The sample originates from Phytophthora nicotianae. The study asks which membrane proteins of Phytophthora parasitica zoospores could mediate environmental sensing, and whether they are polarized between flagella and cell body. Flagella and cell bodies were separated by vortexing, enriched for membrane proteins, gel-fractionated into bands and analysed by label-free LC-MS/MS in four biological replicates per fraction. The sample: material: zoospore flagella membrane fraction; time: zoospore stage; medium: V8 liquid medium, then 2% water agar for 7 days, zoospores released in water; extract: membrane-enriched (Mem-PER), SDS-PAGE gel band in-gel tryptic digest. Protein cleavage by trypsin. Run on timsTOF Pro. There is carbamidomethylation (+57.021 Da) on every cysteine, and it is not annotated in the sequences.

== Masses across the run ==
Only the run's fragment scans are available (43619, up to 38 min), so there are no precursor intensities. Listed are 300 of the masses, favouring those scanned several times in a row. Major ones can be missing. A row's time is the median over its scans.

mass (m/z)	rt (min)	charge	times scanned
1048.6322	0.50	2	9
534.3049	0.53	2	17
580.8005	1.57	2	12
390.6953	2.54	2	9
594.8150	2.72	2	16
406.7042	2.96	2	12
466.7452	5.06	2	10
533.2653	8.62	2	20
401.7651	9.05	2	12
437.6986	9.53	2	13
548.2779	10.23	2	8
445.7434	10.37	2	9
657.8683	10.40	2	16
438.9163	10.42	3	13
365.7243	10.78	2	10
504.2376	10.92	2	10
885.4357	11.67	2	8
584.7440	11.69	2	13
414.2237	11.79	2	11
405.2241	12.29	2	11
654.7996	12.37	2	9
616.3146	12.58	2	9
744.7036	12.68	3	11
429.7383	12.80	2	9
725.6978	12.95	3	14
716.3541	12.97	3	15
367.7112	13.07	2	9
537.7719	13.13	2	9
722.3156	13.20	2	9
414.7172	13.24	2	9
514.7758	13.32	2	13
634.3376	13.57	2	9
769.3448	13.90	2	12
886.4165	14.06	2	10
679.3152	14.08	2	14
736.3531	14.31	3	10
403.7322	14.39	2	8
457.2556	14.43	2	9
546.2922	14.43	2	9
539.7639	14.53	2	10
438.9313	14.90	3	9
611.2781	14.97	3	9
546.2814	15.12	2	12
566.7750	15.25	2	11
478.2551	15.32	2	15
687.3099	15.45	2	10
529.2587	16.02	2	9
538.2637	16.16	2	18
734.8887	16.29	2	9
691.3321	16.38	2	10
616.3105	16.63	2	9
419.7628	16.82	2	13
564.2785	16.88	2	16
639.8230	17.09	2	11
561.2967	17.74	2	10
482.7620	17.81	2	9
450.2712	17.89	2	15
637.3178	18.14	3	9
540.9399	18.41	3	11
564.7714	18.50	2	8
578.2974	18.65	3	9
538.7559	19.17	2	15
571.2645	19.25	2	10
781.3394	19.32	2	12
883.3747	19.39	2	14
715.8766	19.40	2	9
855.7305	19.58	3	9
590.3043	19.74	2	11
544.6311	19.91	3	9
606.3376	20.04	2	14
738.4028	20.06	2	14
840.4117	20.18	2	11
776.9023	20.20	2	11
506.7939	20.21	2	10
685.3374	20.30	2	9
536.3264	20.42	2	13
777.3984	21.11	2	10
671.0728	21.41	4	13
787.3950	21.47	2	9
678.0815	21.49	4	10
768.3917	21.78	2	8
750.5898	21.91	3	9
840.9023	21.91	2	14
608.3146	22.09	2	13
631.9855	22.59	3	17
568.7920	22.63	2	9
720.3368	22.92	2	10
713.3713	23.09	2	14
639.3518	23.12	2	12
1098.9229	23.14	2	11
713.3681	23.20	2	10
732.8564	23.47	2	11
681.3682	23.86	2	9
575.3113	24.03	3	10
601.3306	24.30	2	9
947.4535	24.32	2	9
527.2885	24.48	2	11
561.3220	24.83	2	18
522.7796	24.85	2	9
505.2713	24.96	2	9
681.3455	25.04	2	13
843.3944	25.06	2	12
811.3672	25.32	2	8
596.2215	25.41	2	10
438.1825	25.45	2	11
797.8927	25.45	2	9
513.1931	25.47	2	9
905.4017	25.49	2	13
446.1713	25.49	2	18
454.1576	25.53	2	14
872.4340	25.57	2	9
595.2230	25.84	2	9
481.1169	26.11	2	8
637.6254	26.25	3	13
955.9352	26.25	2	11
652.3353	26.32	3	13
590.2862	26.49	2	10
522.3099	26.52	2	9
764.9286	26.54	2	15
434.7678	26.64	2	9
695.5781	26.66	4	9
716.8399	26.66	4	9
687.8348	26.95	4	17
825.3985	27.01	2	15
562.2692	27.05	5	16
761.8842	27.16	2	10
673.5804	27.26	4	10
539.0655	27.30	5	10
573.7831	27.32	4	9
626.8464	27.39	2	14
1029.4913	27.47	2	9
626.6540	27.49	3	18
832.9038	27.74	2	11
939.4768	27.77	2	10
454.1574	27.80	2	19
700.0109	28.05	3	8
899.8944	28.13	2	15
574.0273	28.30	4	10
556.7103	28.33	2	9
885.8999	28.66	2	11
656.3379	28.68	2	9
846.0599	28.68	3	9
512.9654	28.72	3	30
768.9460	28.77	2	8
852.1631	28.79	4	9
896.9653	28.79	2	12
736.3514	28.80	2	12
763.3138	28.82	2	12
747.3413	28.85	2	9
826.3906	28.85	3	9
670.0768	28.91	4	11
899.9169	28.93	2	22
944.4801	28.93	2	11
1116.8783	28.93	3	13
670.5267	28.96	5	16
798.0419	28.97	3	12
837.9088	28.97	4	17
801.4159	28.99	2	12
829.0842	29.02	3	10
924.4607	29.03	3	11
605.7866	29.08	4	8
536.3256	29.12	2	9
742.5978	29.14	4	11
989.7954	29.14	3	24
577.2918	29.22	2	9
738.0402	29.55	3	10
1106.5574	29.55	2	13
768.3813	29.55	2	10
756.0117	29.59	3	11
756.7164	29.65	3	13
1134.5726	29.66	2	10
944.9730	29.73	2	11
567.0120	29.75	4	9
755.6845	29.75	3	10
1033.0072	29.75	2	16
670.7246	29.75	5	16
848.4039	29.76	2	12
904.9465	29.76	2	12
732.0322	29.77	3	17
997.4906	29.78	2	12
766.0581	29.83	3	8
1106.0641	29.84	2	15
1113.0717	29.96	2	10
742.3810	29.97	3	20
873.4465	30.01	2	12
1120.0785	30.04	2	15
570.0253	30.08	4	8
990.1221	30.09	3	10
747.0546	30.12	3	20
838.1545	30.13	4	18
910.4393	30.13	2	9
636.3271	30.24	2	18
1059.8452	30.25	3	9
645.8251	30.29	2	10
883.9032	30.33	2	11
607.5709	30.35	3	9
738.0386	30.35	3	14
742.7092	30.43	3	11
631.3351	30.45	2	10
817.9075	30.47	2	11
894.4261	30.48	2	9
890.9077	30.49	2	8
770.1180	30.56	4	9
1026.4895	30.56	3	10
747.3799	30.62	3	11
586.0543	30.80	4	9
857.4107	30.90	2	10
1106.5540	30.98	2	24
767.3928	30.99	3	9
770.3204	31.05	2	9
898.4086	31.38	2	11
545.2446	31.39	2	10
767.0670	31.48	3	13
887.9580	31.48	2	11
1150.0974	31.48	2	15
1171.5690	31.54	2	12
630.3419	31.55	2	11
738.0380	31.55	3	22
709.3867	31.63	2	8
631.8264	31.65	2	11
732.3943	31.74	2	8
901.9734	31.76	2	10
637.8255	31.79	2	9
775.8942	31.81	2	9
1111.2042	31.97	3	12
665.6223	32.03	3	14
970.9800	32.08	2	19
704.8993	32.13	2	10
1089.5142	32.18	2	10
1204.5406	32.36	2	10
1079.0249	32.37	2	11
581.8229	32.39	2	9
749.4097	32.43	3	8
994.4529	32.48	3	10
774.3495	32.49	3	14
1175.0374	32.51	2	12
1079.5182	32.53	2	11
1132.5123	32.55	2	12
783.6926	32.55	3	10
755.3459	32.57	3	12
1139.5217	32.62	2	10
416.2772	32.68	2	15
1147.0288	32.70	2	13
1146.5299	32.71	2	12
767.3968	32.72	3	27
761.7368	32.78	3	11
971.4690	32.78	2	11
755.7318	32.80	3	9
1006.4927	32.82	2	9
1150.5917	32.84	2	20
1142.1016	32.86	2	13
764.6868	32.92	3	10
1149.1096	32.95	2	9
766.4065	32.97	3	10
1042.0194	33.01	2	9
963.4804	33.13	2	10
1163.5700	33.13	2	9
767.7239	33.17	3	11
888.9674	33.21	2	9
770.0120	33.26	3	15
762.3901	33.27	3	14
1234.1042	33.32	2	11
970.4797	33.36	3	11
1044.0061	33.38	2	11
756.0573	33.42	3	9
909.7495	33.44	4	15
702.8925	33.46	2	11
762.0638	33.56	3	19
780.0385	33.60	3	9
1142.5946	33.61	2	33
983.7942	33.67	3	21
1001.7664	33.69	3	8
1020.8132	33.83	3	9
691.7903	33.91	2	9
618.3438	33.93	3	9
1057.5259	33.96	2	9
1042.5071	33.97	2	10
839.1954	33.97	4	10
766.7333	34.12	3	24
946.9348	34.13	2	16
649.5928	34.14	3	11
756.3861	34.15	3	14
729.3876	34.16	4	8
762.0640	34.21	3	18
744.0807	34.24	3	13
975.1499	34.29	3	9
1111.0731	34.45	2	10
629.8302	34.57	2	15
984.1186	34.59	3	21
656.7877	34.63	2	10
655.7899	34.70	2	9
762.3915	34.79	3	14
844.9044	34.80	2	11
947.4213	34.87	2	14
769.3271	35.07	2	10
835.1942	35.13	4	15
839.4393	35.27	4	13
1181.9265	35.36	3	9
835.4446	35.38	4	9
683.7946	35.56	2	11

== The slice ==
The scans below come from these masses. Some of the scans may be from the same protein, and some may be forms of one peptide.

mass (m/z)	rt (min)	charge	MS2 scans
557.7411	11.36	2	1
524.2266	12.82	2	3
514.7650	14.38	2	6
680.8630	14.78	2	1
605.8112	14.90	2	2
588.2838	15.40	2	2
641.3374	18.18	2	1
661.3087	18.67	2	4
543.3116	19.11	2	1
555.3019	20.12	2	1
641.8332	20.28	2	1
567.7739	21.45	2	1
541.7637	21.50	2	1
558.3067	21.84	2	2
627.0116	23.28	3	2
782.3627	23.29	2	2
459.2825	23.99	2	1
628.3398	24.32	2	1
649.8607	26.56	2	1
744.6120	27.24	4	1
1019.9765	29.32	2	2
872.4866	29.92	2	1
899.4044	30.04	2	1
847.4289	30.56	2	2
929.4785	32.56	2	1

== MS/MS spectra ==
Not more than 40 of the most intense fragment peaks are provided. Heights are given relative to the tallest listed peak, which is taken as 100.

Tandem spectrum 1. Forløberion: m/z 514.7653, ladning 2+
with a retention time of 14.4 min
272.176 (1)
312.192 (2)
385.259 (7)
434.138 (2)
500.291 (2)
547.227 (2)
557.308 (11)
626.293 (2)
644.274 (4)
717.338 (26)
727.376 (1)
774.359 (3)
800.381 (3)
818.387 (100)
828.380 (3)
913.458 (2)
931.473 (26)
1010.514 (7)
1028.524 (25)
Sequence: PITCGDIPR (high)
Source protein: 2-oxoglutarate dehydrogenase (AM587_10013496, W2L7U3)
Matched peaks:
818.39,y(7)
717.34,y(6)
931.47,y(8)
1028.52,parent
557.31,y(5)
385.26,y(3)
644.27,b(6)
800.38,y(7)-18
434.14,internal TCGD
913.46,y(8)-18
312.19,b(3)
500.29,y(4)
272.18,y(2)

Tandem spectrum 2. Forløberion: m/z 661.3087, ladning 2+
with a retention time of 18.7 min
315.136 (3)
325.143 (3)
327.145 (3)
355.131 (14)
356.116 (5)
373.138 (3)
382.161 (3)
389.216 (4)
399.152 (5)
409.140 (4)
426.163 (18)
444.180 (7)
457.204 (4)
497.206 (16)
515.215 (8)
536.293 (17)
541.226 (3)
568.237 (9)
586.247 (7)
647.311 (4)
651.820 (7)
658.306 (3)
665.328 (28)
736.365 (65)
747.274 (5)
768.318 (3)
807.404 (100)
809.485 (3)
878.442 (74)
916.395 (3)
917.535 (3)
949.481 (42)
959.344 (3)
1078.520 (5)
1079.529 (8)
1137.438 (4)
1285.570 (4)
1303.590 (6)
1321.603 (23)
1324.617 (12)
Sequence: ENEAAAAEFVDR (high)
Source protein: Glutaredoxin (AM587_10004741, W2LRG7)
Matched peaks:
807.40,y(7)
878.44,y(8)
736.37,y(6)
949.48,y(9)
665.33,y(5)
1321.60,parent
426.16,b(4)-18
536.29,y(4)
497.21,b(5)-18
355.13,b(3)-18
568.24,b(6)-18
515.22,b(5)
444.18,b(4)
586.25,b(6)
1078.52,y(10)
356.12,b(3)-17
389.22,y(3)
647.31,y(5)-18
768.32,b(8)-18
373.14,b(3)

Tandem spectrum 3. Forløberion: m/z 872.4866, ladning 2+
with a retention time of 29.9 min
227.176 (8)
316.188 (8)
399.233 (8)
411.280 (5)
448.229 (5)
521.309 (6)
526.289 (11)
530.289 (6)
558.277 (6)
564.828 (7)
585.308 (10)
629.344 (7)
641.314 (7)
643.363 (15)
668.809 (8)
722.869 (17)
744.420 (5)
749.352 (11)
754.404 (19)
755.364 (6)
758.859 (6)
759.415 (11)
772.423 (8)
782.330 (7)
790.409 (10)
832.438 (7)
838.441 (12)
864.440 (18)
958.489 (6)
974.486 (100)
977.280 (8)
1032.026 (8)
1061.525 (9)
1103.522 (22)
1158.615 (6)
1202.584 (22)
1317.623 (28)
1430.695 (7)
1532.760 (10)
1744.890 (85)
Sequence: no confident match
Part of the spectrum fits: TITLDVEPSDSIDNVK, 2+, precursor 873.45. Ions: b(3) 316.19, b(6) 643.36, y(10) 1103.52, y(11) 1202.58, y(12) 1317.62, y(13) 1430.70

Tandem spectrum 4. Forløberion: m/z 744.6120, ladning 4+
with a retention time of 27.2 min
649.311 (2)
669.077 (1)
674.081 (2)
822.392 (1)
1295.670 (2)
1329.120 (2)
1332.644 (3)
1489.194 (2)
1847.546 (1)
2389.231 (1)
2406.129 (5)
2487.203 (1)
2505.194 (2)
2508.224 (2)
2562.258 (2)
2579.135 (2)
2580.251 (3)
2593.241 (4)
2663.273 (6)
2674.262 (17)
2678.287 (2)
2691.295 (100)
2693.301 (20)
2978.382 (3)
Sequence: no peptide assigned

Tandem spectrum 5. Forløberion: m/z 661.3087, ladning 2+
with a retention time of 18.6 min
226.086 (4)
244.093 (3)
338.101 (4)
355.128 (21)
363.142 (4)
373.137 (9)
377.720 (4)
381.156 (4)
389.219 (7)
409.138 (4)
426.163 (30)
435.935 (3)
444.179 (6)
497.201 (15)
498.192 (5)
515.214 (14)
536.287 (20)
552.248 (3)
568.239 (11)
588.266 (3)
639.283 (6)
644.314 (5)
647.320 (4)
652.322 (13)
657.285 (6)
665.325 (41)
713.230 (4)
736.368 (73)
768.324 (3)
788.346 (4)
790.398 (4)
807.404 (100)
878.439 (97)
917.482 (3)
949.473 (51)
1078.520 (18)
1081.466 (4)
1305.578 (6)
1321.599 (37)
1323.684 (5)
Same precursor as scan 2 and at about the same time. Recurring here: scan 2's y(3), y(4), y(5), y(6), y(7), y(8), y(9) and y(10).
Sequence: ENEAAAAEFVDR (high)
Source protein: Glutaredoxin (AM587_10004741, W2LRG7)
Matched peaks:
807.40,y(7)
878.44,y(8)
736.37,y(6)
949.47,y(9)
665.33,y(5)
1321.60,parent
426.16,b(4)-18
355.13,b(3)-18
536.29,y(4)
1078.52,y(10)
497.20,b(5)-18
515.21,b(5)
568.24,b(6)-18
373.14,b(3)
389.22,y(3)
657.29,b(7)
444.18,b(4)
639.28,b(7)-18
498.19,b(5)-17
647.32,y(5)-18
226.09,b(2)-18
588.27,y(11)-17^2+
768.32,b(8)-18
244.09,b(2)

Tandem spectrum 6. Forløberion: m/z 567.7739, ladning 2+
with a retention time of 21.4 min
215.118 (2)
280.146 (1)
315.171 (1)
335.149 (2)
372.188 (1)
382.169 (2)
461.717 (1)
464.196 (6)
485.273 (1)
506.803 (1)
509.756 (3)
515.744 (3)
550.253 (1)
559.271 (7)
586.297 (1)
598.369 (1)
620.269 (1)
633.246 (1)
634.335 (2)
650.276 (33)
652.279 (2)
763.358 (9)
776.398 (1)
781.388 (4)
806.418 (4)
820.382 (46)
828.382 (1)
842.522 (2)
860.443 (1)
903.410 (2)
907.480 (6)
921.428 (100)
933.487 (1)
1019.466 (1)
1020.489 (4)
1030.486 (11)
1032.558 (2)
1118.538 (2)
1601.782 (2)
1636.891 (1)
Sequence: NVTGIWECR (high)
Source protein: Ribosomal protein L37a (AM587_10005818, W2MB15)
Matched peaks:
921.43,y(7)
820.38,y(6)
650.28,y(4)
763.36,y(5)
464.20,y(3)
1020.49,y(8)
903.41,y(7)-18
335.15,y(2)
315.17,b(3)
485.27,b(5)
633.25,y(4)-17
372.19,b(4)

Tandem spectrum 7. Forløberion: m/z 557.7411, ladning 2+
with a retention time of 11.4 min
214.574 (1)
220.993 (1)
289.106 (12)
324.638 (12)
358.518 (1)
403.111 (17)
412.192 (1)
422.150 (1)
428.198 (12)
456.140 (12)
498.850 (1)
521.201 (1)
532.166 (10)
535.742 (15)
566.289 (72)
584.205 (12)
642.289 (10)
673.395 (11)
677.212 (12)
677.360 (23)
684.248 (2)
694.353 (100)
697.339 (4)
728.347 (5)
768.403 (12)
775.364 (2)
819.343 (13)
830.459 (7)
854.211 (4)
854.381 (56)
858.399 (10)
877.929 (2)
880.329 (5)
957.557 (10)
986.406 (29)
Sequence: EMCQYEVR (low)
Source protein: Glucosidase 2 subunit beta (L914_08090, W2NF09), if the peptide is right
Matched peaks:
694.35,y(5)
566.29,y(4)
854.38,y(6)
403.11,b(3)-18

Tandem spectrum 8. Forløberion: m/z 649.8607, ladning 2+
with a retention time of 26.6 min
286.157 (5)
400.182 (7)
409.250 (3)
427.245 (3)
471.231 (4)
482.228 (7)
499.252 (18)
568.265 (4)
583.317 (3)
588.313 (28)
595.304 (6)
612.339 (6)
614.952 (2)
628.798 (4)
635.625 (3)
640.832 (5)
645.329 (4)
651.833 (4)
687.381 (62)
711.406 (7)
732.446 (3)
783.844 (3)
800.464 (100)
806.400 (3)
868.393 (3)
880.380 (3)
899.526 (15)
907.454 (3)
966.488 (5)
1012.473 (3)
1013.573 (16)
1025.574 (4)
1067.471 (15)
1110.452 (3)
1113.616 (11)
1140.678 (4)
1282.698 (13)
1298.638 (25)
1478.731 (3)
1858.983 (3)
Sequence: GEVNVIVQDAVR (fairly high)
Source protein: Dynein light chain Tctex-type (L914_18202, W2MEJ9)
Matched peaks:
800.46,y(7)
687.38,y(6)
588.31,y(5)
499.25,b(5)
1013.57,y(9)
899.53,y(8)
400.18,b(4)
711.41,b(7)
482.23,b(5)-17
595.30,b(6)-17
612.34,b(6)

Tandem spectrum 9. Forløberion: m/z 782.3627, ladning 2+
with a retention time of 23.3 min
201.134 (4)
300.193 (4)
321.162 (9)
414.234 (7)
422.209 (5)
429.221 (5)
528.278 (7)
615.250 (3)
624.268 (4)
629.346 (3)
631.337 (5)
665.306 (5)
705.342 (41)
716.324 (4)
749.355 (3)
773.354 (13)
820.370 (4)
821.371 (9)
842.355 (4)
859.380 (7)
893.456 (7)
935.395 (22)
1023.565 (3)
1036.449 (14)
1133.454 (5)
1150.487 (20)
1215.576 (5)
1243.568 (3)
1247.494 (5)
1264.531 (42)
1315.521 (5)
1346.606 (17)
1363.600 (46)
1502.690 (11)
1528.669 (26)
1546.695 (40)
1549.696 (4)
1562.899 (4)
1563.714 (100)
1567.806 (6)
Sequence: no reliable match

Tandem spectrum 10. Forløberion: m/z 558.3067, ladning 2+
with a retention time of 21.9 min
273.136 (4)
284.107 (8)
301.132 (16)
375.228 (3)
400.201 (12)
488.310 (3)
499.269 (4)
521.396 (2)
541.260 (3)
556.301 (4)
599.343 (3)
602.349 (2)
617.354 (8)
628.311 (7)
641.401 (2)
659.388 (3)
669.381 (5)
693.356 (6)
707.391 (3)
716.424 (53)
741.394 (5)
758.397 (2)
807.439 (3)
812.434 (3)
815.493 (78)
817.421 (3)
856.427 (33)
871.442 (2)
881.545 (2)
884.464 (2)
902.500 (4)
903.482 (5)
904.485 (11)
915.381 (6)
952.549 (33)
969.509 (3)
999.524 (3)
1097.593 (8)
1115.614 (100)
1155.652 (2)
Sequence: YHVVELDLK (high)
Source protein: Glutaredoxin (AM587_10004741, W2LRG7)
Matched peaks:
1115.61,parent
815.49,y(7)
716.42,y(6)
856.43,b(7)
952.55,y(8)
301.13,b(2)
400.20,b(3)
617.35,y(5)
628.31,b(5)
741.39,b(6)
273.14,a(2)
499.27,b(4)
599.34,y(5)-18
488.31,y(4)
375.23,y(3)
969.51,b(8)

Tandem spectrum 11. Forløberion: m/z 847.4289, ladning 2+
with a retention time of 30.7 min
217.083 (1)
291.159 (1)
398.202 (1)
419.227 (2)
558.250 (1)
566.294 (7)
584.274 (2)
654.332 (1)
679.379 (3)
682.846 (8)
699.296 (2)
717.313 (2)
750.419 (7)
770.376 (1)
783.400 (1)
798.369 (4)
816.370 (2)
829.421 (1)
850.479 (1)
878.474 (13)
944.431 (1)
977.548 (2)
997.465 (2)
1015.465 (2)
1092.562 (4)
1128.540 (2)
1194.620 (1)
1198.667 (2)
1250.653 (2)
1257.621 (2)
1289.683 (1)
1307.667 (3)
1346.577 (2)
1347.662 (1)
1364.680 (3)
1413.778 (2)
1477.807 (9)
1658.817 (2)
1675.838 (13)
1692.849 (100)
Sequence: ESIGGGTDVQALFQSGK (high)
Source protein: Glutaredoxin (AM587_10004741, W2LRG7)
Matched peaks:
878.47,y(8)
682.85,y(14)^2+
566.29,y(5)
750.42,y(7)
1092.56,y(10)
798.37,b(9)-18
1307.67,y(13)
679.38,y(6)
1364.68,y(14)
977.55,y(9)
816.37,b(9)
997.47,b(11)-18
1250.65,y(12)
584.27,b(7)-18
1128.54,b(12)
699.30,b(8)-18
717.31,b(8)
419.23,y(4)
1257.62,b(13)-18
1015.47,b(11)
944.43,b(10)
654.33,y(13)^2+
1347.66,y(14)-17
217.08,b(2)

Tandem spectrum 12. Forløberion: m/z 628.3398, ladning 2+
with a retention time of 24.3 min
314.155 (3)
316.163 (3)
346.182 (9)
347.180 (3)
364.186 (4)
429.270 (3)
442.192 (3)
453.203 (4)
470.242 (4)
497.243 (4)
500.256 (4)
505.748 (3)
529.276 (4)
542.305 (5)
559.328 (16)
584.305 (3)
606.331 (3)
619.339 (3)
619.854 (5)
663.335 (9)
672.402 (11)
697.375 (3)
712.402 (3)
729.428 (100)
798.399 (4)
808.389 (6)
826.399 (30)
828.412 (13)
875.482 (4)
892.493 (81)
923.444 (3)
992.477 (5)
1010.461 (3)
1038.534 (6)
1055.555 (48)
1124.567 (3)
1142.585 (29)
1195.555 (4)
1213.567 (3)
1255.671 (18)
Sequence: LSYYGINQGLK (high)
Source protein: Major facilitator superfamily (MFS) profile domain-containing protein (L917_18905, W2K600)
Matched peaks:
729.43,y(7)
892.49,y(8)
1055.56,y(9)
1142.59,y(10)
1255.67,parent
559.33,y(5)
672.40,y(6)
346.18,b(3)-18
1038.53,y(9)-17
364.19,b(3)
497.24,internal YYGI
1124.57,y(10)-18
619.34,parent-18^2+
712.40,y(7)-17

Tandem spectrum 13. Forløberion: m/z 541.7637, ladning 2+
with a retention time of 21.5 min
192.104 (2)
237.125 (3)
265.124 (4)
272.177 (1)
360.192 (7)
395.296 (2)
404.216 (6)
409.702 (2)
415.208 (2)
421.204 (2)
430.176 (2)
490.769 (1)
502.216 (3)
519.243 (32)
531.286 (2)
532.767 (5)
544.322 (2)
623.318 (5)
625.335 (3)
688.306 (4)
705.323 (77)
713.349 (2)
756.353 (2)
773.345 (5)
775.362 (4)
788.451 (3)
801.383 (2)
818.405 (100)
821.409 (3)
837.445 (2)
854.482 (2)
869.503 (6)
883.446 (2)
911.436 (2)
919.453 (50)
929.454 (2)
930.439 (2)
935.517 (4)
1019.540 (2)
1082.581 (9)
Sequence: YTLWDQEK (high)
Source protein: Tenascin (AM587_10014420, A0A0W8DVT6)
Matched peaks:
818.41,y(6)
705.32,y(5)
919.45,y(7)
519.24,y(4)
360.19,b(3)-18
404.22,y(3)
237.13,a(2)
502.22,y(4)-17
801.38,y(6)-17
409.70,y(6)^2+
430.18,internal WDQ

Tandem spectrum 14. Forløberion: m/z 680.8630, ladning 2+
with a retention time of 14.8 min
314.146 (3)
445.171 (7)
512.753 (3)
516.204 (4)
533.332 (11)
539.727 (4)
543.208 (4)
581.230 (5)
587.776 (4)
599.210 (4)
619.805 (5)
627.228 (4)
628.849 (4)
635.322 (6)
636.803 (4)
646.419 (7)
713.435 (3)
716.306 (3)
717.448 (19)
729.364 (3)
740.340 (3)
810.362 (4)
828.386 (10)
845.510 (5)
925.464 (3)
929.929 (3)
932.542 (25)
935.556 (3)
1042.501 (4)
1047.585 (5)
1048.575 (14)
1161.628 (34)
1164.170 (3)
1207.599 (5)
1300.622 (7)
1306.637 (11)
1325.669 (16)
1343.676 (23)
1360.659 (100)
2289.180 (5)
Sequence: AQNDSQAITLATK (high)
Source protein: DENN domain-containing protein 5B (AM587_10005857, W2GB20)
Matched peaks:
1161.63,y(11)
932.54,y(9)
717.45,y(7)
533.33,y(5)
828.39,b(8)
646.42,y(6)
445.17,internal QNDS
1047.59,y(10)
845.51,y(8)
1042.50,b(10)
810.36,b(8)-18
516.20,b(5)
627.23,b(6)-17
314.15,b(3)

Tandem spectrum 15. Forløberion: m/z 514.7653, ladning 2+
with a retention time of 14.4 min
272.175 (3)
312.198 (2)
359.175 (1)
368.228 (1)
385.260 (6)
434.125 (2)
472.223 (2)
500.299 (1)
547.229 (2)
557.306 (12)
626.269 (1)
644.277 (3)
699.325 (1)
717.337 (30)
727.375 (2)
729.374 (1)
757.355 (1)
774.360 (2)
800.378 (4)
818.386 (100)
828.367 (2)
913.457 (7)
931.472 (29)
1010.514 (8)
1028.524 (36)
Same precursor as scan 1 and at about the same time. Shared peaks include scan 1's b(3), b(6), y(2), y(3), y(5), y(6), y(7) and y(8).
Sequence: PITCGDIPR (high)
Source protein: 2-oxoglutarate dehydrogenase (AM587_10013496, W2L7U3)
Matched peaks:
818.39,y(7)
1028.52,parent
717.34,y(6)
931.47,y(8)
557.31,y(5)
913.46,y(8)-18
385.26,y(3)
800.38,y(7)-18
644.28,b(6)
272.18,y(2)
312.20,b(3)
472.22,b(4)
699.33,y(6)-18
368.23,y(3)-17
757.36,b(7)
626.27,b(6)-18
359.18,y(6)^2+

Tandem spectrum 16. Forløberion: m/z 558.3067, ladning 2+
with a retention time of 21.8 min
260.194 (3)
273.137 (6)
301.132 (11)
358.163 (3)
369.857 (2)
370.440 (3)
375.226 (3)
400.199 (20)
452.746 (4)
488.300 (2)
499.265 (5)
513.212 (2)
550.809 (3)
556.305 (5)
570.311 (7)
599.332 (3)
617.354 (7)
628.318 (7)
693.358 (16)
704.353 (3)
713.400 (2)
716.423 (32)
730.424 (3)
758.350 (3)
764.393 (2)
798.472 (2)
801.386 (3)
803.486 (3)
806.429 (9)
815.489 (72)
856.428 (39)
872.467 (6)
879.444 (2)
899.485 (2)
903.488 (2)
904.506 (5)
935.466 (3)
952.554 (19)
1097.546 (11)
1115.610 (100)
The same precursor as scan 10 and at about the same time. The peaks in common include scan 10's b(5), b(7), y(3), y(4), y(5), y(6), y(7) and y(8).
Sequence: YHVVELDLK (high)
Source protein: Glutaredoxin (AM587_10004741, W2LRG7)
Matched peaks:
1115.61,parent
815.49,y(7)
856.43,b(7)
716.42,y(6)
400.20,b(3)
952.55,y(8)
301.13,b(2)
628.32,b(5)
617.35,y(5)
273.14,a(2)
499.27,b(4)
260.19,y(2)
599.33,y(5)-18
358.16,internal ELD
375.23,y(3)
488.30,y(4)
798.47,y(7)-17

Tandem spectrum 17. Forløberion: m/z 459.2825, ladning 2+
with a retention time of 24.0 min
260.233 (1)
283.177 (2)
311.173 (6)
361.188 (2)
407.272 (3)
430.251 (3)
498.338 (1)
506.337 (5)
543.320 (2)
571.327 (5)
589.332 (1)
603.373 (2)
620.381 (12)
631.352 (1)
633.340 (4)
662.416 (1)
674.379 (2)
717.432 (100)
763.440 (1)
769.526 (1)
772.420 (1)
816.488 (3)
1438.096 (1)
Sequence: TVPNVFIK (fairly high)
Source protein: Glutaredoxin (AM587_10004741, W2LRG7)
Matched peaks:
717.43,y(6)
620.38,y(5)
311.17,internal VPN
506.34,y(4)
571.33,internal PNVFI
816.49,y(7)
407.27,y(3)
361.19,internal NVF

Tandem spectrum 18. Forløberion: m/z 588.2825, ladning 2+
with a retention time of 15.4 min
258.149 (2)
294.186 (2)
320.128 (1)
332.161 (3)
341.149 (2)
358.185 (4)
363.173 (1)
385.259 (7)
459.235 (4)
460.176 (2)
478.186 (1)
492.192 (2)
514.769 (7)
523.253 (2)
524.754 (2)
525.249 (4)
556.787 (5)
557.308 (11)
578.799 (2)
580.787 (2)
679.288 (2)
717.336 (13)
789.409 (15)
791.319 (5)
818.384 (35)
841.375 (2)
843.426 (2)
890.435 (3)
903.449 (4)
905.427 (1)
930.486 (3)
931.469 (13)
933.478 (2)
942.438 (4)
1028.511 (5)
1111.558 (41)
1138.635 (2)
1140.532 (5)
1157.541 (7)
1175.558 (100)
Relative to scan 1, this peptide measures about 147.03 Da heavier. Shared peaks include that scan's y(3), y(5), y(6), y(7) and y(8). Moved by the same mass: scan 1's b(3) to 459.24 (b(4) here), b(6) to 791.32 (b(7) here).
Sequence: M[+15.9949]PITCGDIPR (high)
Source protein: 2-oxoglutarate dehydrogenase (AM587_10013496, W2L7U3)
Matched peaks:
1175.56,parent
818.38,y(7)
931.47,y(8)
717.34,y(6)
557.31,y(5)
385.26,y(3)
514.77,y(9)^2+
791.32,b(7)
1028.51,y(9)
459.24,b(4)
358.19,b(3)
294.19,b(3)-64

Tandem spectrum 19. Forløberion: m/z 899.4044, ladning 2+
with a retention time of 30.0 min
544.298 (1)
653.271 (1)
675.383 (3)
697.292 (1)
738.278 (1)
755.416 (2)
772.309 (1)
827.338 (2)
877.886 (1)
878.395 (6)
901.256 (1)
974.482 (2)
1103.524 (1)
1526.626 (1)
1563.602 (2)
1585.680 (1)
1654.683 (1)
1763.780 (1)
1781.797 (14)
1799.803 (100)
Sequence: no reliable match

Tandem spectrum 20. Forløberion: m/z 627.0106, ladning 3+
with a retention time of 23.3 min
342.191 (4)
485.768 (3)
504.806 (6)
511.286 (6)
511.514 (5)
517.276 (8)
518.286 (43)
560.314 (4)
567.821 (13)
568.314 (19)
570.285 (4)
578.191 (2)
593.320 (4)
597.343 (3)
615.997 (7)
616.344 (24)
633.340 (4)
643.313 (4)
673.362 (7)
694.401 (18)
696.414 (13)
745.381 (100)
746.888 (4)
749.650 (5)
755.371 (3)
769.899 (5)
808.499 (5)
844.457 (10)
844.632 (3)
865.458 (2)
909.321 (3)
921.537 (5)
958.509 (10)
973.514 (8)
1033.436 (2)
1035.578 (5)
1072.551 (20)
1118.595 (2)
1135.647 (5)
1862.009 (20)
Sequence: RLPNNVLNNVEVSPASR (fairly high)
Source protein: Tenascin (AM587_10014420, A0A0W8DVT6)
Matched peaks:
745.38,y(7)
518.29,b(9)^2+
616.34,y(6)
1072.55,y(10)
694.40,b(6)
567.82,b(10)^2+
844.46,y(8)
958.51,y(9)
517.28,y(5)
673.36,b(12)-17^2+
1035.58,b(9)
921.54,b(8)
593.32,y(11)^2+

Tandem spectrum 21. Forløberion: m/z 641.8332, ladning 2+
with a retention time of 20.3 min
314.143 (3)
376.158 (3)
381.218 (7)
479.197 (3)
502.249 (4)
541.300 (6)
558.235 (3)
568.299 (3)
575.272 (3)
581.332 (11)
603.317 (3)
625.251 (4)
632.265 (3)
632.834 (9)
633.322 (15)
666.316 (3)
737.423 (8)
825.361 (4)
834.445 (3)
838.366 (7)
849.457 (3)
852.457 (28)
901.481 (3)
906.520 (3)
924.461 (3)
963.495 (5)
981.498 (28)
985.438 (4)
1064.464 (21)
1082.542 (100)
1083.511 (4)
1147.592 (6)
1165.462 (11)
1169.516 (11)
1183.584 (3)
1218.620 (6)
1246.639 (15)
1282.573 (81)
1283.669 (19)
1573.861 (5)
Sequence: VTTEN[+0.9840]GVTVFSK (high)
Source protein: Glutaredoxin (AM587_10004741, W2LRG7)
Matched peaks:
1082.54,y(10)
981.50,y(9)
852.46,y(8)
633.32,parent-17^2+
581.33,y(5)
632.83,parent-18^2+
737.42,y(7)
381.22,y(3)
963.50,y(9)-18
1183.58,y(11)
834.45,y(8)-18

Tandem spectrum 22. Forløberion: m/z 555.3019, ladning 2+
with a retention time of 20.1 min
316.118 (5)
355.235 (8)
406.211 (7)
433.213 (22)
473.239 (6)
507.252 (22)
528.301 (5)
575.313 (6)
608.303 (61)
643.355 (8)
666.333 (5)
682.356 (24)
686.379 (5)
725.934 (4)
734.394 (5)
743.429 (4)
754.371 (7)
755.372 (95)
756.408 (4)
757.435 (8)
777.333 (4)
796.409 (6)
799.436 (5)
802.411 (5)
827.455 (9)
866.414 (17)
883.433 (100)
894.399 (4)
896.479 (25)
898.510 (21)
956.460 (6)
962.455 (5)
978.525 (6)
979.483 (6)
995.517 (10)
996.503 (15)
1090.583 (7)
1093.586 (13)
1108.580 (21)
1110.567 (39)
Sequence: LLQFTTGSSR (high)
Source protein: HECT-type E3 ubiquitin transferase (AM588_10006193, W2KFP3)
Matched peaks:
883.43,y(8)
755.37,y(7)
608.30,y(6)
433.21,y(8)-18^2+
507.25,y(5)
866.41,y(8)-17
996.50,y(9)
355.24,b(3)
406.21,y(4)
979.48,y(9)-17

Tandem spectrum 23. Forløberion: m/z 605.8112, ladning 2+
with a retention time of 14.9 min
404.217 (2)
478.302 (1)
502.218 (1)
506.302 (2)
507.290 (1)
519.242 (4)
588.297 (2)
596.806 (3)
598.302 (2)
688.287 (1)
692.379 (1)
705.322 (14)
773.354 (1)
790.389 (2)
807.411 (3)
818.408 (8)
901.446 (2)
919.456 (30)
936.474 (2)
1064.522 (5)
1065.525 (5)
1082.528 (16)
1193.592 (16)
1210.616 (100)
Compared with scan 13, this peptide measures about 128.10 Da heavier. Recurring here: that scan's y(3), y(4), y(5), y(6) and y(7).
Sequence: KYTLWDQEK (high)
Source protein: Tenascin (AM587_10014420, A0A0W8DVT6)
Matched peaks:
1210.62,parent
919.46,y(7)
1082.53,y(8)
705.32,y(5)
818.41,y(6)
1064.52,b(8)
1065.53,b(8) M+1
519.24,y(4)
596.81,parent-18^2+
807.41,b(6)
506.30,b(4)
404.22,y(3)
901.45,y(7)-18
790.39,b(6)-17
478.30,a(4)
692.38,b(5)
688.29,y(5)-17
502.22,y(4)-17

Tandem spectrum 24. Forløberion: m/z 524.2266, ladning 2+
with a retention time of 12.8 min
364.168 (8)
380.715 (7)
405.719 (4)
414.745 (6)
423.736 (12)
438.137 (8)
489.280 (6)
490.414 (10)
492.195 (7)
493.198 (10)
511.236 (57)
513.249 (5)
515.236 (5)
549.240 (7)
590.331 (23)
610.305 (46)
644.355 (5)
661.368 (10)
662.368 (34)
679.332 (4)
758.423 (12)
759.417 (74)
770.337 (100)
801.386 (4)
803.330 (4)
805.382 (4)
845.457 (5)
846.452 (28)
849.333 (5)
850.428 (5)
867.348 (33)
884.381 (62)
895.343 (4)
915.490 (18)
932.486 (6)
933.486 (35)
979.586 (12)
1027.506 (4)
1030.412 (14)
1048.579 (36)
Sequence: YNCVFCGK (high)
Source protein: Ribosomal protein L37a (AM587_10005818, W2MB15)
Matched peaks:
770.34,y(6)
884.38,y(7)
511.24,y(4)
610.31,y(5)
867.35,y(7)-17
364.17,y(3)
Likely interfering peptide: LSSPATLNSR, 2+, precursor 523.28. Ions: y(4) 489.28, y(5) 590.33, y(6) 661.37, y(7) 758.42, y(8) 845.46, y(9) 932.49

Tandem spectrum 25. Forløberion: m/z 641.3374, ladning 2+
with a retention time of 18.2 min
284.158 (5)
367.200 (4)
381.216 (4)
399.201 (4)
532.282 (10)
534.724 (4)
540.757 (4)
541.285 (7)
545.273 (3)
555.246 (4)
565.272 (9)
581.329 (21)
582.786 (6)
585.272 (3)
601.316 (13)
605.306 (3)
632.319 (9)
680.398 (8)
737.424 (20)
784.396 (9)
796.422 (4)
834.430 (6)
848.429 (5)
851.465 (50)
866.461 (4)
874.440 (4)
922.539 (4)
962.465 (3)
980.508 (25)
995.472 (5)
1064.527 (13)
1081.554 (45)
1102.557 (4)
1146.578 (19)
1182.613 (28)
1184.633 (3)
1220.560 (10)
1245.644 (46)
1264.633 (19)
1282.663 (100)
Compared with scan 21, this peptide measures about 0.99 Da lighter. Shared peaks include scan 21's y(3), y(5) and y(7). Shifted by that mass: scan 21's y(8) to 851.47, y(9) to 980.51, y(10) to 1081.55, y(11) to 1182.61.
Sequence: VTTENGVTVFSK (high)
Source protein: Glutaredoxin (AM587_10004741, W2LRG7)
Matched peaks:
851.47,y(8)
1081.55,y(10)
1182.61,y(11)
980.51,y(9)
581.33,y(5)
737.42,y(7)
1064.53,y(10)-17
532.28,y(10)-18^2+
784.40,b(8)-18
680.40,y(6)
541.29,y(10)^2+
834.43,y(8)-17
284.16,b(3)-18
381.22,y(3)

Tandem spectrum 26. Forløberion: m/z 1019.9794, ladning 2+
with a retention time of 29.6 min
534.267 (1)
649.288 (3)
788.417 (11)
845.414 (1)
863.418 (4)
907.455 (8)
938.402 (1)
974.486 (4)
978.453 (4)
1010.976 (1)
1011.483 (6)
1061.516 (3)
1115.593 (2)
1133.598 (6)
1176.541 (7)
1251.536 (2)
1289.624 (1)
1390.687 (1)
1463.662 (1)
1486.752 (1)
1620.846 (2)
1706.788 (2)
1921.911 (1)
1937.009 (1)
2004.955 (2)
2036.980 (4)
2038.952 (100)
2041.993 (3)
Sequence: LSDAFDTLDSGEPNESTLK (fairly high)
Source protein: ATP-binding Cassette (ABC) Superfamily (AM587_10008440, W2JD00)
Matched peaks:
2038.95,parent
788.42,y(7)
1176.54,y(11)
1011.48,parent-17^2+
974.49,y(9)
863.42,b(8)
978.45,b(9)
1061.52,y(10)
649.29,b(6)
1251.54,b(12)
1706.79,y(16)-17
1010.98,parent-18^2+
845.41,b(8)-18
1390.69,y(13)
1289.62,y(12)

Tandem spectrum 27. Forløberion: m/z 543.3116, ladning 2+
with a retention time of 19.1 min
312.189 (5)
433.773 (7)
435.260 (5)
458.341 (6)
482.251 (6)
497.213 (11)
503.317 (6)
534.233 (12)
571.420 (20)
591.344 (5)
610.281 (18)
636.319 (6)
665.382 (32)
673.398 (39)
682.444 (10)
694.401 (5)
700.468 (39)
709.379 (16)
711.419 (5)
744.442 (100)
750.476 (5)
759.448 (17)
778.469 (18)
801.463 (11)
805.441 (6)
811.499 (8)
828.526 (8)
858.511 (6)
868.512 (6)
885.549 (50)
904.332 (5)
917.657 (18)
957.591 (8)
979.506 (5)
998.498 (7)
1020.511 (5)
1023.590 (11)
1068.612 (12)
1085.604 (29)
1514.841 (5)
Sequence: EAGQEIVIVK (high)
Source protein: Alanine--tRNA ligase (AM587_10007753, A0A0W8BYN0)
Matched peaks:
885.55,y(8)
700.47,y(6)
571.42,y(5)
828.53,y(7)
811.50,y(7)-17
458.34,y(4)

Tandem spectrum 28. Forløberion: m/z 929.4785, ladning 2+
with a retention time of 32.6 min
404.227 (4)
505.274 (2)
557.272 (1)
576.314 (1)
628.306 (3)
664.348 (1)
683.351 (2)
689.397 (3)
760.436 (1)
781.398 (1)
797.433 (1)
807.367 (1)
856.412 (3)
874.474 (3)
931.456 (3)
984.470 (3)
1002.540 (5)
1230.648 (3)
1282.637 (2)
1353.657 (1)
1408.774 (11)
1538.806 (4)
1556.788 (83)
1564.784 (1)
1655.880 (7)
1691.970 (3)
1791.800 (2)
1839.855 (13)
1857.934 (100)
Sequence: SDVPTGADIQNALATATGR (high)
Source protein: Glutaredoxin (AM587_10004741, W2LRG7)
Matched peaks:
1857.93,parent
1655.88,y(17)
1002.54,y(10)
1538.81,y(16)-18
404.23,y(4)
1230.65,y(12)
689.40,y(7)
874.47,y(9)
856.41,b(9)
984.47,b(10)
505.27,y(5)
1282.64,b(13)
576.31,y(6)
760.44,y(8)
1353.66,b(14)

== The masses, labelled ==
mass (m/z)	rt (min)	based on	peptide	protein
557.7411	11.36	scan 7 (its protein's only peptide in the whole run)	EMCQYEVR (uncertain)	Glucosidase 2 subunit beta (W2NF09), if the peptide is right (rests on one peptide)
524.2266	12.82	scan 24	YNCVFCGK	Ribosomal protein L37a (W2MB15)
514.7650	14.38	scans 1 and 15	PITCGDIPR	2-oxoglutarate dehydrogenase (W2L7U3)
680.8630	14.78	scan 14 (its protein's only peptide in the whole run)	AQNDSQAITLATK	DENN domain-containing protein 5B (W2GB20) (rests on one peptide)
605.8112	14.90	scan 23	KYTLWDQEK	Tenascin (A0A0W8DVT6)
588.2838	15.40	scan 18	M[+15.9949]PITCGDIPR	2-oxoglutarate dehydrogenase (W2L7U3)
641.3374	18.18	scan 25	VTTENGVTVFSK	Glutaredoxin (W2LRG7)
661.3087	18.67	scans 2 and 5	ENEAAAAEFVDR	Glutaredoxin (W2LRG7)
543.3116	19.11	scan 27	EAGQEIVIVK	Alanine--tRNA ligase (A0A0W8BYN0)
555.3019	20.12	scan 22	LLQFTTGSSR	HECT-type E3 ubiquitin transferase (W2KFP3)
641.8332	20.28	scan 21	VTTEN[+0.9840]GVTVFSK	Glutaredoxin (W2LRG7)
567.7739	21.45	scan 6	NVTGIWECR	Ribosomal protein L37a (W2MB15)
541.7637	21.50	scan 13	YTLWDQEK	Tenascin (A0A0W8DVT6)
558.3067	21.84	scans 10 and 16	YHVVELDLK	Glutaredoxin (W2LRG7)
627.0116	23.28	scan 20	RLPNNVLNNVEVSPASR	Tenascin (A0A0W8DVT6)
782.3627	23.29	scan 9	unknown	-
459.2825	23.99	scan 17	TVPNVFIK	Glutaredoxin (W2LRG7)
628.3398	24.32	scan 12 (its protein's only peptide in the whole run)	LSYYGINQGLK	Major facilitator superfamily (MFS) profile domain-containing protein (W2K600) (rests on one peptide)
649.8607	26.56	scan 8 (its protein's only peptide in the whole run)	GEVNVIVQDAVR	Dynein light chain Tctex-type (W2MEJ9) (rests on one peptide)
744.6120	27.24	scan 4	unknown	-
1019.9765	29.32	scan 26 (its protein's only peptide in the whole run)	LSDAFDTLDSGEPNESTLK	ATP-binding Cassette (ABC) Superfamily (W2JD00) (rests on one peptide)
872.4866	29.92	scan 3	unknown	-
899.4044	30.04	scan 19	unknown	-
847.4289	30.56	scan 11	ESIGGGTDVQALFQSGK	Glutaredoxin (W2LRG7)
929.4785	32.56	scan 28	SDVPTGADIQNALATATGR	Glutaredoxin (W2LRG7)

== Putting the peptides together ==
- Scans 1, 15 and 18: 2 peptides of 2-oxoglutarate dehydrogenase (AM587_10013496, W2L7U3). These scans cover residues 1-10 of its 57 residues.
- Scans 2, 5, 10, 11, 16, 17, 21, 25 and 28: 6 peptides of Glutaredoxin (AM587_10004741, W2LRG7). These scans cover residues 8-31, 51-78, 80-87 and 89-105 of its 116 residues.
- Scans 6 and 24: 2 peptides of Ribosomal protein L37a (AM587_10005818, W2MB15). These scans cover residues 37-44 and 50-58 of its 95 residues.
- Scans 13, 20 and 23: 3 peptides of Tenascin (AM587_10014420, A0A0W8DVT6). These scans cover residues 374-382 and 469-485 of its 628 residues.